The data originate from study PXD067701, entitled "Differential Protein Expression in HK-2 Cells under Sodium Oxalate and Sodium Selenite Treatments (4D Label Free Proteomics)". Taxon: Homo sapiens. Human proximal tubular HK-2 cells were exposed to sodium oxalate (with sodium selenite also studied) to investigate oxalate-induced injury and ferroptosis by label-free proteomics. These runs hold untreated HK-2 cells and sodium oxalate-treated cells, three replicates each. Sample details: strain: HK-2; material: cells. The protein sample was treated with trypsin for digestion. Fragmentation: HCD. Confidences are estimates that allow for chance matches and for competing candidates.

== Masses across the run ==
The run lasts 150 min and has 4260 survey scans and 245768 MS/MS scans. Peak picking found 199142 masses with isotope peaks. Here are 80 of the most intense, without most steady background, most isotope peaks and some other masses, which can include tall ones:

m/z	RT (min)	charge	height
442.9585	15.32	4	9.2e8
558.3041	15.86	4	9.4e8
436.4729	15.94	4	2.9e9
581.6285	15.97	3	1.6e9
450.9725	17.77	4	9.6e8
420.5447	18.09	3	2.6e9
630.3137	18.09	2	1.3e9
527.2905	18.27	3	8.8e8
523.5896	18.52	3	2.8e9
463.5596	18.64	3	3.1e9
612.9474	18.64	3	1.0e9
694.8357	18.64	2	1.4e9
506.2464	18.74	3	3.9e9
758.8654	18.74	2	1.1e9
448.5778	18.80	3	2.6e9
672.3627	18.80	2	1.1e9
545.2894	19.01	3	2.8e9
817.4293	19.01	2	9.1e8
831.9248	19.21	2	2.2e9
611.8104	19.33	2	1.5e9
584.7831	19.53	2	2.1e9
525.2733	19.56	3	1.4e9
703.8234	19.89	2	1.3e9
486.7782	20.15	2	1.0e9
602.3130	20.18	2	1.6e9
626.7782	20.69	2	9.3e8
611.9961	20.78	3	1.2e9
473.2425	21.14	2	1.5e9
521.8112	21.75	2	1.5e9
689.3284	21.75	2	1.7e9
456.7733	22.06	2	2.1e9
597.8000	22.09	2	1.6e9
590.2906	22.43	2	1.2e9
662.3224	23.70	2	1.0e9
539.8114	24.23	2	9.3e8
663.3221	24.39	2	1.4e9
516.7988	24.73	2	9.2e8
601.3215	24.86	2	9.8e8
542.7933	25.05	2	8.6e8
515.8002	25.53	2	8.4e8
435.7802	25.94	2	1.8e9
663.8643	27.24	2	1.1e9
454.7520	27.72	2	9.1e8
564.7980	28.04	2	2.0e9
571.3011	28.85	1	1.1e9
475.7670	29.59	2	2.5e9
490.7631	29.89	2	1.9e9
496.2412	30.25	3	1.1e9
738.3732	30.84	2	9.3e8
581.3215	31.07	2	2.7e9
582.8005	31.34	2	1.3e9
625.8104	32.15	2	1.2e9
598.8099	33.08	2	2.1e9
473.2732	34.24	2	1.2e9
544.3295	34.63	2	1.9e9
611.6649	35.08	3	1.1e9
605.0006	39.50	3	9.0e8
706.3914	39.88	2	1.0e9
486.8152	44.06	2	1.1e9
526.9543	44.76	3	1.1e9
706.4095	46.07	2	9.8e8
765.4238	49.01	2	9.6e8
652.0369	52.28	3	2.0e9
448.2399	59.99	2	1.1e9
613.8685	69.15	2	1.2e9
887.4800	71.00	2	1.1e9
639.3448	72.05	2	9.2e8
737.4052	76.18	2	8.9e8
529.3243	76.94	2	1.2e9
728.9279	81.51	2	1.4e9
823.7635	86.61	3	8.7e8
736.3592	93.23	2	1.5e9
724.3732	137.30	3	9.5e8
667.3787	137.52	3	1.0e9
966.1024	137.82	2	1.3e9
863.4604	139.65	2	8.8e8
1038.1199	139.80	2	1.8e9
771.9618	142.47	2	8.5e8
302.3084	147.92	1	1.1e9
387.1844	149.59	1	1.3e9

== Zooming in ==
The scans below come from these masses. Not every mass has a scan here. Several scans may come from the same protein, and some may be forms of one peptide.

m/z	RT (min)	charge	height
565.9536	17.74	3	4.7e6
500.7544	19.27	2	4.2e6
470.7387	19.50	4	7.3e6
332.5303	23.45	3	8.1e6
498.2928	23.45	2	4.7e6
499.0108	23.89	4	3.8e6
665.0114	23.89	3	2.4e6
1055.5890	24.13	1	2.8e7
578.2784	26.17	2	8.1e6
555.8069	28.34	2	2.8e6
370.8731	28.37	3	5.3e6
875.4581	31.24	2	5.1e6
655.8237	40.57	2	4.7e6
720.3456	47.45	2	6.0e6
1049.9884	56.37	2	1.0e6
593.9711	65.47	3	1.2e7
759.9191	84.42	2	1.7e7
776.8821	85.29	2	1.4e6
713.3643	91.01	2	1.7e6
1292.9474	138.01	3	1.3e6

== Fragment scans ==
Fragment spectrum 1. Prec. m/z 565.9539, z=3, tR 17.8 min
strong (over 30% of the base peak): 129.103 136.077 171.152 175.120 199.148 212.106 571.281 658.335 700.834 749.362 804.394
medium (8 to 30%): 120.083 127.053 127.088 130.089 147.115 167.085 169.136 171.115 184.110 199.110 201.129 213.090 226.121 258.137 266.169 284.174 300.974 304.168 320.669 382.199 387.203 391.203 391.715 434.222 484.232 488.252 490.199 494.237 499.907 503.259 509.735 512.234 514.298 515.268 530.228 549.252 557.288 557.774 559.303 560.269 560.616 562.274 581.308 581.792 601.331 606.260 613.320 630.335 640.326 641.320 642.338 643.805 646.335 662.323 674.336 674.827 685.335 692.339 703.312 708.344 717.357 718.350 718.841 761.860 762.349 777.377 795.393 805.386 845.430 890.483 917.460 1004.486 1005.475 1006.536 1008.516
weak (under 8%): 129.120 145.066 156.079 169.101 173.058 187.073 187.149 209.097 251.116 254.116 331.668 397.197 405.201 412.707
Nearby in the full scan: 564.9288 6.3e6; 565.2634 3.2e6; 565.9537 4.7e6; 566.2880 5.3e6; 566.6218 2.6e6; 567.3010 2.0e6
What each peak is: 129.103 y1-H2O, 130.089 y1-NH3, 136.077 Imm-Y, 147.115 y1, 171.152 a2, 199.148 b2, 284.174 y2, 490.199 internal PNYD, 499.907 y12^3+, 512.234 internal HPNY, 560.269 parent-NH3^3+, 562.274 y9^2+, 641.320 y5-NH3, 643.805 y10^2+, 658.335 y5, 700.834 y11^2+, 703.312 internal PNYDNV, 749.362 y12^2+, 795.393 y6, 1008.516 y8
Likeliest peptide: VVPNYDNVHPNYHK (near certain, 99%)
Source protein: Eukaryotic translation initiation factor 3 subunit L (EIF3L, Q9Y262)

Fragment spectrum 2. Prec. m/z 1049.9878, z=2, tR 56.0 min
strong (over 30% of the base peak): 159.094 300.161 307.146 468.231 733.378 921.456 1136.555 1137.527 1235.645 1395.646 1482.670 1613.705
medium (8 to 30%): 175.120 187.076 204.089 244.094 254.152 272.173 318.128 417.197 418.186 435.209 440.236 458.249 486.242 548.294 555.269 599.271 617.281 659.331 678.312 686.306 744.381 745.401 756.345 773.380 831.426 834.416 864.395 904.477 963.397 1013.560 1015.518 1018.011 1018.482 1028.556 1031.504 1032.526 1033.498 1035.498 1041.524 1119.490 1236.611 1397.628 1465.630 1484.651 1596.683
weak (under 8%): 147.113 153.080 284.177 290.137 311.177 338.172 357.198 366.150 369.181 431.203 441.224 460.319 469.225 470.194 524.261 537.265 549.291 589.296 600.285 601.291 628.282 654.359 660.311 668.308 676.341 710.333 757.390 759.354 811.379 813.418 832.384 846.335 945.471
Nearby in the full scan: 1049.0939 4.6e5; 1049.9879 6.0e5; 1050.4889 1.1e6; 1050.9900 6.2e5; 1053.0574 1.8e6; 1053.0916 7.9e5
What each peak is: 147.113 y1, 159.094 Imm-W, 187.076 b2, 290.137 internal WM-CO, 300.161 b3, 307.146 y2, 318.128 internal WM, 357.198 internal GLW, 417.197 y3-H2O, 418.186 y3-NH3, 435.209 y3, 468.231 b4-H2O, 486.242 b4, 548.294 y4, 599.271 b5-H2O, 617.281 b5, 659.331 y5-NH3, 676.341 y5, 686.306 b6-H2O, 733.378 y6, 834.416 y7, 846.335 b7-H2O, 921.456 y8, 963.397 b8, 1031.504 y9-H2O, 1119.490 y10-NH3, 1136.555 y10, 1395.646 y12, 1465.630 y13-NH3, 1482.670 y13, 1596.683 y14-NH3, 1613.705 y14
Likeliest peptide: EGLWMSC[Carbamidomethyl]VSQSTGQIQC[Carbamidomethyl]K (near certain, 99%)
Source protein: Claudin-1 (CLDN1, O95832)

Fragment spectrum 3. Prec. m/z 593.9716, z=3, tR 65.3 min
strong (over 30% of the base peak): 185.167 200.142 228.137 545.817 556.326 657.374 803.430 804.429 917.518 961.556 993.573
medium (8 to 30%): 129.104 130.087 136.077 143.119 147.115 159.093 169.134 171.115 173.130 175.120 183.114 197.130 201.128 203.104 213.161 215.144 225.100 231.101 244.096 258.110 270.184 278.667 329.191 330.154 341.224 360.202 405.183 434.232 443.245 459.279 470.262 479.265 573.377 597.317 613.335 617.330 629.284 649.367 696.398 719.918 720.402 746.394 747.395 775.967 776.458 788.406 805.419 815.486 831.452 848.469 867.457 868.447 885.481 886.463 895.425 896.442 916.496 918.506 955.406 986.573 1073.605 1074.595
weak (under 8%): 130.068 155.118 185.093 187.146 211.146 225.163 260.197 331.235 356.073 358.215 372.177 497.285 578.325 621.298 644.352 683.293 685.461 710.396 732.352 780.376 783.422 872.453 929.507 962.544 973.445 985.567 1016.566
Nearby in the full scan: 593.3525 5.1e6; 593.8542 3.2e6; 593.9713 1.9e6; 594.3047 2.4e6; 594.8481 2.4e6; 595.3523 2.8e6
What each peak is: 136.077 Imm-Y, 175.120 y1, 185.167 a2, 213.161 b2, 278.667 y5^2+, 329.191 y6^2+, 330.154 internal PMT, 341.224 b3, 360.202 y3, 405.183 internal QEF, 434.232 y8-H2O^2+, 443.245 y8^2+, 459.279 y4, 470.262 b4, 556.326 y5, 617.330 b5, 657.374 y6, 788.406 y7, 867.457 y8-H2O, 868.447 y8-NH3, 885.481 y8, 895.425 b7
Likeliest peptide: IVQEFYDPMTPVNAR (near certain, 99%)
Source protein: Claudin-1 (CLDN1, O95832)

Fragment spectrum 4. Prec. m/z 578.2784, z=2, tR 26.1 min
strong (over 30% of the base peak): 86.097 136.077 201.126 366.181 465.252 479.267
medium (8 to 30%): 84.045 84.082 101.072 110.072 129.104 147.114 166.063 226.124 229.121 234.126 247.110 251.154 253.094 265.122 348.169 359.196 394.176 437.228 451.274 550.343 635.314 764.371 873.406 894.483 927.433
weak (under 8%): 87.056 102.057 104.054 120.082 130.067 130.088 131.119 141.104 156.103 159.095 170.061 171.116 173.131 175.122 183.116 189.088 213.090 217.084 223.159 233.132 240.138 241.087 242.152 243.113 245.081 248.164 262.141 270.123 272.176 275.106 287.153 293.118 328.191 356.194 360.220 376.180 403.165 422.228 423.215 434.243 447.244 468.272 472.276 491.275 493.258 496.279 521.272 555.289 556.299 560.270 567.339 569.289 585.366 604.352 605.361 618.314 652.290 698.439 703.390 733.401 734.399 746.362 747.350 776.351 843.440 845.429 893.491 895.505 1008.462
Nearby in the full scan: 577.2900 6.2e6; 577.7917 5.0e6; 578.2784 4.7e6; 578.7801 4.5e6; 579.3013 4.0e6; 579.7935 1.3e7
What each peak is: 84.045 Imm-E-H2O, 84.082 Imm-K-NH3, 86.097 Imm-L/I, 87.056 Imm-N, 102.057 Imm-E, 129.104 y1-H2O, 130.088 y1-NH3, 136.077 Imm-Y, 147.114 y1, 159.095 Imm-W, 201.126 a2, 229.121 b2, 248.164 y2, 434.243 y3, 521.272 y4, 635.314 y5, 746.362 y6-H2O, 747.350 y6-NH3, 764.371 y6, 927.433 y7
Likeliest peptide: DIYENSWTK (near certain, 98%)
Source protein: Eukaryotic translation initiation factor 3 subunit L (EIF3L, Q9Y262)

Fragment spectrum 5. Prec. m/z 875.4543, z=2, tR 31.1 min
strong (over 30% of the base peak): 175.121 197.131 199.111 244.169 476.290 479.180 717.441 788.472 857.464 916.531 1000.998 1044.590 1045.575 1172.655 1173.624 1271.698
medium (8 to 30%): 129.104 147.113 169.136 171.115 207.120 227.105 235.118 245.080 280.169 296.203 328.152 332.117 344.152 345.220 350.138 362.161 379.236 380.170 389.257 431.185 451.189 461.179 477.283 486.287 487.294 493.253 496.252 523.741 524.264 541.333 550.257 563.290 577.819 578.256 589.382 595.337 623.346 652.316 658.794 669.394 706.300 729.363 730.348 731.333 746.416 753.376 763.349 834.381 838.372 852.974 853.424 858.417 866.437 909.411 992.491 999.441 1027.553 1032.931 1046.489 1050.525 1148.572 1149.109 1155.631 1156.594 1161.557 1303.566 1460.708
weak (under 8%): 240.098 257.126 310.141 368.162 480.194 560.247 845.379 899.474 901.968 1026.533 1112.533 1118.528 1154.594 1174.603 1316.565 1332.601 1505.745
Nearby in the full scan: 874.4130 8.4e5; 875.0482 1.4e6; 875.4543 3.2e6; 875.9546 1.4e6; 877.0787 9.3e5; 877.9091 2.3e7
What each peak is: 175.121 y1, 344.152 internal DEV, 350.138 b3, 389.257 y3, 431.185 internal SDEV, 451.189 a4, 461.179 b4-H2O, 476.290 y4, 479.180 b4, 550.257 a5, 560.247 b5-H2O, 577.819 y10-H2O^2+, 578.256 b5, 589.382 y5, 706.300 b6, 717.441 y6, 788.472 y7, 834.381 b7, 866.437 parent-H2O^2+, 916.531 y8, 1027.553 y9-NH3, 1044.590 y9, 1155.631 y10-NH3, 1172.655 y10, 1271.698 y11
Likeliest peptide: FSDEVQQQAQLSTIR (near certain, 99%)
Source protein: Eukaryotic translation initiation factor 3 subunit L (EIF3L, Q9Y262)

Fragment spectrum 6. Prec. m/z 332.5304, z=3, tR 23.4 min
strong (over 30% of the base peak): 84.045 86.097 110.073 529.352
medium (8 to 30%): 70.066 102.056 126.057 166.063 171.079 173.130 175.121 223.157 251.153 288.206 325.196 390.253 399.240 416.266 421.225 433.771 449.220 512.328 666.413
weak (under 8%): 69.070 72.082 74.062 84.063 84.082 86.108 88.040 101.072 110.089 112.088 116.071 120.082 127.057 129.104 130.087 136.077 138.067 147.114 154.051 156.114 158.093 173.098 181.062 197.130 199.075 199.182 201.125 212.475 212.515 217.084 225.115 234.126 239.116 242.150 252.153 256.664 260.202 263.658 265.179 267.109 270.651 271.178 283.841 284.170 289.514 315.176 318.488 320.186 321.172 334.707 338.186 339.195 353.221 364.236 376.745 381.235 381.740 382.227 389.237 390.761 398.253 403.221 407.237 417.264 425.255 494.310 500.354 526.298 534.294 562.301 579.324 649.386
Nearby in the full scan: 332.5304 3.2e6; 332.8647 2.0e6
What each peak is: 84.045 Imm-E-H2O, 86.097 Imm-L/I, 101.072 Imm-Q, 102.056 a1, 110.073 Imm-H, 112.088 Imm-R-NH3, 158.093 y1-NH3, 173.130 internal SI-CO, 175.121 y1, 199.075 b2-H2O, 201.125 internal SI, 217.084 b2, 223.157 internal IH-CO, 225.115 b4-H2O^2+, 251.153 internal IH, 256.664 y4-NH3^2+, 265.179 y4^2+, 271.178 y2-NH3, 288.206 y2, 289.514 y7^3+, 325.196 y5-NH3^2+, 338.186 internal SIH, 364.236 internal IHL, 381.740 y6-NH3^2+, 390.253 y6^2+, 398.253 y3-H2O, 399.240 y3-NH3, 416.266 y3, 425.255 y7-NH3^2+, 433.771 y7^2+, 449.220 b4-H2O, 512.328 y4-NH3, 529.352 y4, 562.301 b5-H2O, 649.386 y5-NH3, 666.413 y5
Likeliest peptide: ESIHLQLR (near certain, 99%)
Source protein: Eukaryotic translation initiation factor 3 subunit L (EIF3L, Q9Y262)

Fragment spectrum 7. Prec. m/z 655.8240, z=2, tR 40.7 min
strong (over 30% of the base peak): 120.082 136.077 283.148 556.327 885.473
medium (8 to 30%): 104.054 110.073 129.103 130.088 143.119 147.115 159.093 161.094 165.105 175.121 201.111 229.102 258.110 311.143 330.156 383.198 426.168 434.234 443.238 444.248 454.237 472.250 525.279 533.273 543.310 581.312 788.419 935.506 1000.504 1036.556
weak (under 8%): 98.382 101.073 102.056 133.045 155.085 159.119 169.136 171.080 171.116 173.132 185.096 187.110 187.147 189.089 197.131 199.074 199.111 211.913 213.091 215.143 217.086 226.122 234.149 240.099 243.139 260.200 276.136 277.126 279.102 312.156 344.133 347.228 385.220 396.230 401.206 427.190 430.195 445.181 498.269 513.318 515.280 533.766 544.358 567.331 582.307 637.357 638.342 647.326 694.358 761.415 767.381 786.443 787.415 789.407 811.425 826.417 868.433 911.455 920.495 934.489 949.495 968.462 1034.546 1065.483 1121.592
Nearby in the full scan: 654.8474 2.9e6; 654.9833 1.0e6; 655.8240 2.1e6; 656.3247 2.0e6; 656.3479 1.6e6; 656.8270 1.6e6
Against scan 3, the neutral mass is about 469.26 Da lighter. Recurring here: that scan's y1, y5, y7, y8 and y8^2+. Shifted by that mass: that scan's b7 to 426.168 (b3 here).
What each peak is: 104.054 Imm-M, 120.082 Imm-F, 136.077 Imm-Y, 169.136 internal PV-CO, 171.116 internal TP-CO, 175.121 y1, 185.096 internal DP-CO, 197.131 internal PV, 199.111 internal TP, 213.091 internal DP, 229.102 internal PM, 279.102 internal YD, 283.148 a2, 311.143 b2, 344.133 internal DPM, 426.168 b3, 434.234 y8-H2O^2+, 443.238 y8^2+, 445.181 internal DPMT, 556.327 y5, 788.419 y7, 885.473 y8, 1000.504 y9, 1065.483 b9
Likeliest peptide: FYDPMTPVNAR (near certain, 99%)
Source protein: Claudin-1 (CLDN1, O95832)

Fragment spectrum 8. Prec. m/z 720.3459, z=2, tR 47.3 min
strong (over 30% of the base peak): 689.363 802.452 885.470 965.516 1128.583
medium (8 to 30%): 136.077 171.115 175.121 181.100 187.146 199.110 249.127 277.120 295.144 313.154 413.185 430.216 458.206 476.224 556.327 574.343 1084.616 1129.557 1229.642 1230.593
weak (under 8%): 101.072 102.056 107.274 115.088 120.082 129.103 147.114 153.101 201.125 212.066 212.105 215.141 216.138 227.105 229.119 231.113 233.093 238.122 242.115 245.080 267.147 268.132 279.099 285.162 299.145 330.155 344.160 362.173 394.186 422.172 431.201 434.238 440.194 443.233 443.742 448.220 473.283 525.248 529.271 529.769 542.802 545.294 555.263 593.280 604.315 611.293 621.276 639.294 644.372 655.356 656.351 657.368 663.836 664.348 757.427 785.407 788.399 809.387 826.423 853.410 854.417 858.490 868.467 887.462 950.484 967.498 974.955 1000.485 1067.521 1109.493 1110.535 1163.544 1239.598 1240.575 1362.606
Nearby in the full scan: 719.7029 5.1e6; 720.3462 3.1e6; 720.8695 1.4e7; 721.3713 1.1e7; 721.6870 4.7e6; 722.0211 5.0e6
Against scan 7, the neutral mass is about 129.04 Da heavier. The peaks in common include that scan's y1, y5, y8, y8^2+ and y9.
What each peak is: 102.056 a1, 120.082 Imm-F, 136.077 Imm-Y, 175.121 y1, 249.127 a2, 277.120 b2, 422.172 b3-H2O, 443.233 y8^2+, 556.327 y5, 657.368 y6, 788.399 y7, 885.470 y8, 1000.485 y9, 1163.544 y10
Likeliest peptide: EFYDPMTPVNAR (very likely, 90%)
Source protein: Claudin-1 (CLDN1, O95832)

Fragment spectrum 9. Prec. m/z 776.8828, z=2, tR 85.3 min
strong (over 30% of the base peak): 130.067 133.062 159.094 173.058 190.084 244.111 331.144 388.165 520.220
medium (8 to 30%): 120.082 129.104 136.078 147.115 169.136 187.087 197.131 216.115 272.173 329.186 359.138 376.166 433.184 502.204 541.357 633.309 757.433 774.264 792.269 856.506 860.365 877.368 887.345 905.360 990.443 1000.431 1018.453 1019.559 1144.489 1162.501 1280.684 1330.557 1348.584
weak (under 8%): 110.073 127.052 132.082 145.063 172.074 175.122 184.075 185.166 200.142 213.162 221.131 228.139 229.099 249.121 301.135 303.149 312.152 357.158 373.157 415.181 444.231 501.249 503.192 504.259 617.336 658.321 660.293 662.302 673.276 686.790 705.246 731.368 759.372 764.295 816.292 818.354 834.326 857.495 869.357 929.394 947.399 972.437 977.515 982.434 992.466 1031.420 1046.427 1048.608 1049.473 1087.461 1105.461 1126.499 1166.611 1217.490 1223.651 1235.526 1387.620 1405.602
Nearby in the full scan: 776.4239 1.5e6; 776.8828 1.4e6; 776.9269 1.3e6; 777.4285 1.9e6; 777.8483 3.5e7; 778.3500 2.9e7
Relative to scan 3, this peptide measures about 227.14 Da lighter. The peaks in common include that scan's b2 and b5. Moved by the same mass: scan 3's y3 to 133.062 (y1 here), y5 to 329.186 (y3 here).
What each peak is: 120.082 Imm-F, 133.062 y1, 136.078 Imm-Y, 185.166 a2, 213.162 b2, 329.186 y3, 617.336 b5
Likeliest peptide: IVQEFYDPMTPVN (likely, 75%)
Source protein: Claudin-1 (CLDN1, O95832), if the peptide is right

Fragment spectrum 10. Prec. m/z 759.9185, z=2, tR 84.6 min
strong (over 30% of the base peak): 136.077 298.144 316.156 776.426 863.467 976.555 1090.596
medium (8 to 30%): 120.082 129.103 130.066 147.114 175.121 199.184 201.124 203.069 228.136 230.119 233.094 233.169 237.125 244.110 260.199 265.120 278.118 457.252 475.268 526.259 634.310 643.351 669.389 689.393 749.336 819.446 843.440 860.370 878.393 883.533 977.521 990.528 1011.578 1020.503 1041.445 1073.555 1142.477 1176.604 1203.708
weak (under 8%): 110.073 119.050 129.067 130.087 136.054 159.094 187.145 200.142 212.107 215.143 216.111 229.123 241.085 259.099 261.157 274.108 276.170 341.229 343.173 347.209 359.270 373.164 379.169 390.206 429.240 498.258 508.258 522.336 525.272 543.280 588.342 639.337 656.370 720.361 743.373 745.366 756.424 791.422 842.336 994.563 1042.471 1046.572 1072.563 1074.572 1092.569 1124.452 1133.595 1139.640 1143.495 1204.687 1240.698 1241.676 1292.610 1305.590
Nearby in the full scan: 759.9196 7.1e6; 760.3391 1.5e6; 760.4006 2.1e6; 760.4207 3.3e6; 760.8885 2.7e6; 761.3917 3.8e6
What each peak is: 175.121 y1, 203.069 b2, 276.170 y2, 298.144 b3-H2O, 316.156 b3, 347.209 y3, 429.240 b4, 457.252 y4-H2O, 475.268 y4, 525.272 b5-H2O, 526.259 b5-NH3, 543.280 b5, 639.337 b6-NH3, 656.370 b6, 689.393 y6, 776.426 y7, 863.467 y8, 976.555 y9, 1090.596 y10
Likeliest peptide: DSLLNLSSTLQATR (near certain, 99%)
Source protein: Claudin-1 (CLDN1, O95832)

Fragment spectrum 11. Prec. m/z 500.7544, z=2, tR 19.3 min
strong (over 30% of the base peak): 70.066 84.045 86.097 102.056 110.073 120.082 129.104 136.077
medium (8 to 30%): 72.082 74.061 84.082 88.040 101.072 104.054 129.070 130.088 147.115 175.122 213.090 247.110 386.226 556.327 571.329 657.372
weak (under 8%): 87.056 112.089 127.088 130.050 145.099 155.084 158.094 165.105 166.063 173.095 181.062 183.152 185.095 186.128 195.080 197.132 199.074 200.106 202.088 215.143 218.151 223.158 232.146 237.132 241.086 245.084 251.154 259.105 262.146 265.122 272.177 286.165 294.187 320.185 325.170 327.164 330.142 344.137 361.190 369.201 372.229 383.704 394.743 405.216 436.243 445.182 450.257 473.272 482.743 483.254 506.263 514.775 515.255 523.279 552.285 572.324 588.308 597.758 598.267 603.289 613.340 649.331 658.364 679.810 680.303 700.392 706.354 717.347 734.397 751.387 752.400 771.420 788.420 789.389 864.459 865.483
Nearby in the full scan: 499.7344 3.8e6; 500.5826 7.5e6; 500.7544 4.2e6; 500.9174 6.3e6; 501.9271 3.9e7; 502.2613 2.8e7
What each peak is: 70.066 Imm-P, 72.082 Imm-V, 74.061 Imm-T, 87.056 Imm-N, 88.040 a1, 104.054 Imm-M, 112.089 Imm-R-NH3, 158.094 y1-NH3, 175.122 y1, 185.095 a2, 195.080 b2-H2O, 213.090 b2, 320.185 y6-H2O^2+, 445.182 b4, 556.327 y5, 657.372 y6, 788.420 y7
Likeliest peptide: DPMTPVNAR (toss-up, 45%)
Source protein: Claudin-1 (CLDN1, O95832), if the peptide is right

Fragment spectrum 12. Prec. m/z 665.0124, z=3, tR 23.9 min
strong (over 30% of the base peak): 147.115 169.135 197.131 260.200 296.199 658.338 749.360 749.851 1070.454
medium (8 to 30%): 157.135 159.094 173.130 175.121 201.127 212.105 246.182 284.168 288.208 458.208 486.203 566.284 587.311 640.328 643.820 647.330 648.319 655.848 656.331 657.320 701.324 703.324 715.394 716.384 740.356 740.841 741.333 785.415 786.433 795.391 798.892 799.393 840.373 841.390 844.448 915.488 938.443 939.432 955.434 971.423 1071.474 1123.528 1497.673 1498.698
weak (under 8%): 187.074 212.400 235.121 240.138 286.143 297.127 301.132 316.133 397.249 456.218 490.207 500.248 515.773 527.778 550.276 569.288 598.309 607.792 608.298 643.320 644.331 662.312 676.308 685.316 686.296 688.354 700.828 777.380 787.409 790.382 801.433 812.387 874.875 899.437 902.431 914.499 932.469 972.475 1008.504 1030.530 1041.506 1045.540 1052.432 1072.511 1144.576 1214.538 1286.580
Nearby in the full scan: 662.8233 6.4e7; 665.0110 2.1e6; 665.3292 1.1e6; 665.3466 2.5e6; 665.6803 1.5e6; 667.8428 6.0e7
Against scan 1, the neutral mass is about 297.18 Da heavier. Recurring here: that scan's y1, y2, y5, y6, y8, y11^2+ and y12^2+.
What each peak is: 147.115 y1, 173.130 a2, 201.127 b2, 284.168 y2, 296.199 internal PVV, 397.249 b4, 658.338 y5, 700.828 y11^2+, 701.324 y11^2+ isotope, 740.356 y12-H2O^2+, 740.841 y12-NH3^2+, 749.360 y12^2+, 790.382 y13-NH3^2+, 795.391 y6, 798.892 y13^2+, 799.393 y13^2+ isotope, 1008.504 y8, 1123.528 y9, 1286.580 y10, 1497.673 y12
Likeliest peptide: LSPVVPNYDNVHPNYHK (near certain, 99%)
Source protein: Eukaryotic translation initiation factor 3 subunit L (EIF3L, Q9Y262)

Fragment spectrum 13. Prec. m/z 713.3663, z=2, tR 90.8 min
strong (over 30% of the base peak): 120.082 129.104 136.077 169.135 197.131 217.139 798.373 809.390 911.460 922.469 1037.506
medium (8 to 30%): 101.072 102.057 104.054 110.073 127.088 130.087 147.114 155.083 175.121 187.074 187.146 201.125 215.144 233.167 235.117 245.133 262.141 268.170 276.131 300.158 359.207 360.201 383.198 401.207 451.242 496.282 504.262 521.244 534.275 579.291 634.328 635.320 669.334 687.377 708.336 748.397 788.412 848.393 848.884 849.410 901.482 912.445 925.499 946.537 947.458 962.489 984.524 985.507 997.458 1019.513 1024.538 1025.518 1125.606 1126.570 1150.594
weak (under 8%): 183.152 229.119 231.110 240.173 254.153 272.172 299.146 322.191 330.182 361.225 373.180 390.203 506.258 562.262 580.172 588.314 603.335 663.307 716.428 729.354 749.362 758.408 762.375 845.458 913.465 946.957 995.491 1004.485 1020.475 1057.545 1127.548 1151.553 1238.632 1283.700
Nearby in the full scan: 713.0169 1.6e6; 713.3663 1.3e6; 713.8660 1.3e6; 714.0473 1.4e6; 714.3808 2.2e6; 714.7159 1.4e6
What each peak is: 101.072 a2, 102.057 Imm-E, 120.082 Imm-F, 175.121 y1, 276.131 b3, 322.191 y2, 451.242 y3, 562.262 y4-NH3, 579.291 y4, 669.334 y11-NH3^2+, 708.336 y5, 809.390 y6, 922.469 y7, 1020.475 y8-NH3, 1037.506 y8, 1150.594 y9
Likeliest peptide: AGFLDLTEQEFR (near certain, 99%)
Source protein: Eukaryotic translation initiation factor 3 subunit L (EIF3L, Q9Y262)

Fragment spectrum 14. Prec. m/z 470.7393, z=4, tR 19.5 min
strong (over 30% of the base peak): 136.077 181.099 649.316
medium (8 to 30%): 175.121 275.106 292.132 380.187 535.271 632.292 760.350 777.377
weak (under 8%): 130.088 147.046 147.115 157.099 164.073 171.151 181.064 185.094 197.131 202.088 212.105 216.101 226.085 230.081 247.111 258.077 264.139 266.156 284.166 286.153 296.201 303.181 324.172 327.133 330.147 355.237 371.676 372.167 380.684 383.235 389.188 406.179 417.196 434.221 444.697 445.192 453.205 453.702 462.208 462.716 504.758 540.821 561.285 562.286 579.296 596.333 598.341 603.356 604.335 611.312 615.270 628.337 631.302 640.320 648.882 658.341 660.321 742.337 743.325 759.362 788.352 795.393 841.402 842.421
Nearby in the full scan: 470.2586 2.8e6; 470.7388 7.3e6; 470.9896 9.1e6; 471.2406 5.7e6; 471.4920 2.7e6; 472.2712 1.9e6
Relative to scan 12, the neutral mass is about 113.09 Da lighter. Recurring here: scan 12's y1, y5 and y6. Moved by the same mass: that scan's b4 to 284.166 (b3 here).
What each peak is: 130.088 y1-NH3, 136.077 Imm-Y, 147.115 y1, 157.099 a2, 185.094 b2, 266.156 b3-H2O, 284.166 b3, 296.201 internal PVV, 355.237 a4, 383.235 b4, 504.758 y8^2+, 561.285 y4, 562.286 y9^2+, 658.341 y5, 660.321 b12^2+, 795.393 y6
Likeliest peptide: SPVVPNYDNVHPNYHK (very likely, 90%)
Source protein: Eukaryotic translation initiation factor 3 subunit L (EIF3L, Q9Y262)

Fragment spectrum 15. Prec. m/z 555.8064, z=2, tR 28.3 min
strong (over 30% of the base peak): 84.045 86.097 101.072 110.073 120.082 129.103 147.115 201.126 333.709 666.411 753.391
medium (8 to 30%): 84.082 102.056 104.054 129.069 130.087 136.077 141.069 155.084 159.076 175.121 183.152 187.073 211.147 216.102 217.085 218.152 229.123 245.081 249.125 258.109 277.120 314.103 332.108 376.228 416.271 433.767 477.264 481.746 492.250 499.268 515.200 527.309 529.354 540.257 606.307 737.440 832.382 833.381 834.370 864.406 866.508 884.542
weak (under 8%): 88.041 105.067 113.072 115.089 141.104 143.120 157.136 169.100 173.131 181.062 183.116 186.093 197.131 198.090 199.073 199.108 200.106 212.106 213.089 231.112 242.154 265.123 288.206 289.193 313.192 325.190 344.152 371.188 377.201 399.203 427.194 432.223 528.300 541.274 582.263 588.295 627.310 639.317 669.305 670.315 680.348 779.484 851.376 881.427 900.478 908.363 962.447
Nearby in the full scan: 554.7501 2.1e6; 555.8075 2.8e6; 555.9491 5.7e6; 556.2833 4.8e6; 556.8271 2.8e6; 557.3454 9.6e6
Relative to scan 6, the neutral mass is about 115.03 Da heavier. Shared peaks include scan 6's y1, y2, y3, y4, y5 and y7^2+. Shifted by that mass: scan 6's b2 to 332.108 (b3 here).
What each peak is: 84.045 Imm-E-H2O, 86.097 Imm-L/I, 88.041 a1, 101.072 Imm-Q, 102.056 Imm-E, 110.073 Imm-H, 175.121 y1, 217.085 a2, 245.081 b2, 288.206 y2, 314.103 b3-H2O, 325.190 y5-NH3^2+, 332.108 b3, 333.709 y5^2+, 416.271 y3, 427.194 b4-H2O, 433.767 y7^2+, 529.354 y4, 582.263 b5, 666.411 y5, 779.484 y6, 866.508 y7
Likeliest peptide: DESIHLQLR (near certain, 99%)
Source protein: Eukaryotic translation initiation factor 3 subunit L (EIF3L, Q9Y262)

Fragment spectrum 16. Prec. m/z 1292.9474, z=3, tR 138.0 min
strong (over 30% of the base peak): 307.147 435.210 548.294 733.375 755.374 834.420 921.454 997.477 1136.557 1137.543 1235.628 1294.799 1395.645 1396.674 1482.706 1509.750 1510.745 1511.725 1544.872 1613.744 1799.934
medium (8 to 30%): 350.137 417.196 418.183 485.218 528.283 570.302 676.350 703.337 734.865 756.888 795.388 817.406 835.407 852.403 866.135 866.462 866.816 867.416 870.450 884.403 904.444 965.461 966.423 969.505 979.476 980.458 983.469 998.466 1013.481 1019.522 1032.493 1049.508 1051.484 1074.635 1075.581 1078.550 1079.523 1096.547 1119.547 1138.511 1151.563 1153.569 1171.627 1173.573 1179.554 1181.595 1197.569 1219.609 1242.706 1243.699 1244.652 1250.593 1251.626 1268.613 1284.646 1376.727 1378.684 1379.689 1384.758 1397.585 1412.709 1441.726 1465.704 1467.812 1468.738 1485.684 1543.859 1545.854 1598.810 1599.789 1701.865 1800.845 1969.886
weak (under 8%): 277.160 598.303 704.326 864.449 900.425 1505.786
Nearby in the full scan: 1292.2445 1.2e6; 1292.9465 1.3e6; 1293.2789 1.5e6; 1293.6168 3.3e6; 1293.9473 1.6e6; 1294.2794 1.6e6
What each peak is: 277.160 b2, 307.147 y2, 350.137 internal YEG, 417.196 y3-H2O, 418.183 y3-NH3, 435.210 y3, 548.294 y4, 570.302 a5, 598.303 b5, 676.350 y5, 733.375 y6, 817.406 y7-NH3, 834.420 y7, 884.403 b8, 904.444 y8-NH3, 921.454 y8, 979.476 b9-H2O, 980.458 b9-NH3, 997.477 b9, 1032.493 y9-NH3, 1049.508 y9, 1078.550 b10-H2O, 1079.523 b10-NH3, 1096.547 b10, 1136.557 y10, 1179.554 b11-H2O, 1197.569 b11, 1235.628 y11, 1250.593 b12-H2O, 1251.626 b12-NH3, 1268.613 b12, 1378.684 b13-H2O, 1379.689 b13-NH3, 1395.645 y12, 1396.674 b13, 1482.706 y13, 1613.744 y14, 1969.886 y17
Likeliest peptide: IYSYAGDNIVTAQAM[Oxidation]YEGLWMSC[Carbamidomethyl]VSQSTGQIQC[Carbamidomethyl]K picked at isotope +1 (very likely, 85%); or IYSYAGDNIVTAQAMYEGLWM[Oxidation]SC[Carbamidomethyl]VSQSTGQIQC[Carbamidomethyl]K picked at isotope +1 (long shot, 5%)
The site of the modification is ambiguous.
Source protein: Claudin-1 (CLDN1, O95832)

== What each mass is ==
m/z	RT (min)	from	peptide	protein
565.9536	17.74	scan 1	VVPNYDNVHPNYHK	EIF3L
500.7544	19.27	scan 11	DPMTPVNAR (only a guess)	CLDN1, if the peptide is right
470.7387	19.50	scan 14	SPVVPNYDNVHPNYHK	EIF3L
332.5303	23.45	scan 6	ESIHLQLR	EIF3L
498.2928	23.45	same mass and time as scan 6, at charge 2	ESIHLQLR	EIF3L
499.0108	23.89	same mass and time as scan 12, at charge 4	LSPVVPNYDNVHPNYHK	EIF3L
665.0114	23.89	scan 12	LSPVVPNYDNVHPNYHK	EIF3L
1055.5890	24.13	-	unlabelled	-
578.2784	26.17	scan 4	DIYENSWTK	EIF3L
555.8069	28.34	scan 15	DESIHLQLR	EIF3L
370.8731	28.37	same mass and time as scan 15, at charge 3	DESIHLQLR	EIF3L
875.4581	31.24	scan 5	FSDEVQQQAQLSTIR	EIF3L
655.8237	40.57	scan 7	FYDPMTPVNAR	CLDN1
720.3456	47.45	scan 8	EFYDPMTPVNAR	CLDN1
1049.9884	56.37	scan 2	EGLWMSC[Carbamidomethyl]VSQSTGQIQC[Carbamidomethyl]K	CLDN1
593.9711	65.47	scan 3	IVQEFYDPMTPVNAR	CLDN1
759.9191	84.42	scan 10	DSLLNLSSTLQATR	CLDN1
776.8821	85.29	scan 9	IVQEFYDPMTPVN (uncertain)	CLDN1, if the peptide is right
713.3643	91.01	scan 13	AGFLDLTEQEFR	EIF3L
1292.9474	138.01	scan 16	IYSYAGDNIVTAQAM[Oxidation]YEGLWMSC[Carbamidomethyl]VSQSTGQIQC[Carbamidomethyl]K picked at isotope +1 (site uncertain)	CLDN1

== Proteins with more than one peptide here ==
- Scans 1, 4, 5, 6, 12, 13, 14 and 15: 8 peptides of Eukaryotic translation initiation factor 3 subunit L (EIF3L, Q9Y262). These scans cover residues 93-101, 383-391, 421-437, 447-461 and 476-487 of its 564 residues.
- Scans 2, 3, 7, 8, 10 and 16: 6 peptides of Claudin-1 (CLDN1, O95832). These scans cover residues 32-65, 68-81 and 144-158 of its 211 residues. Scans 9 and 11 may belong here too.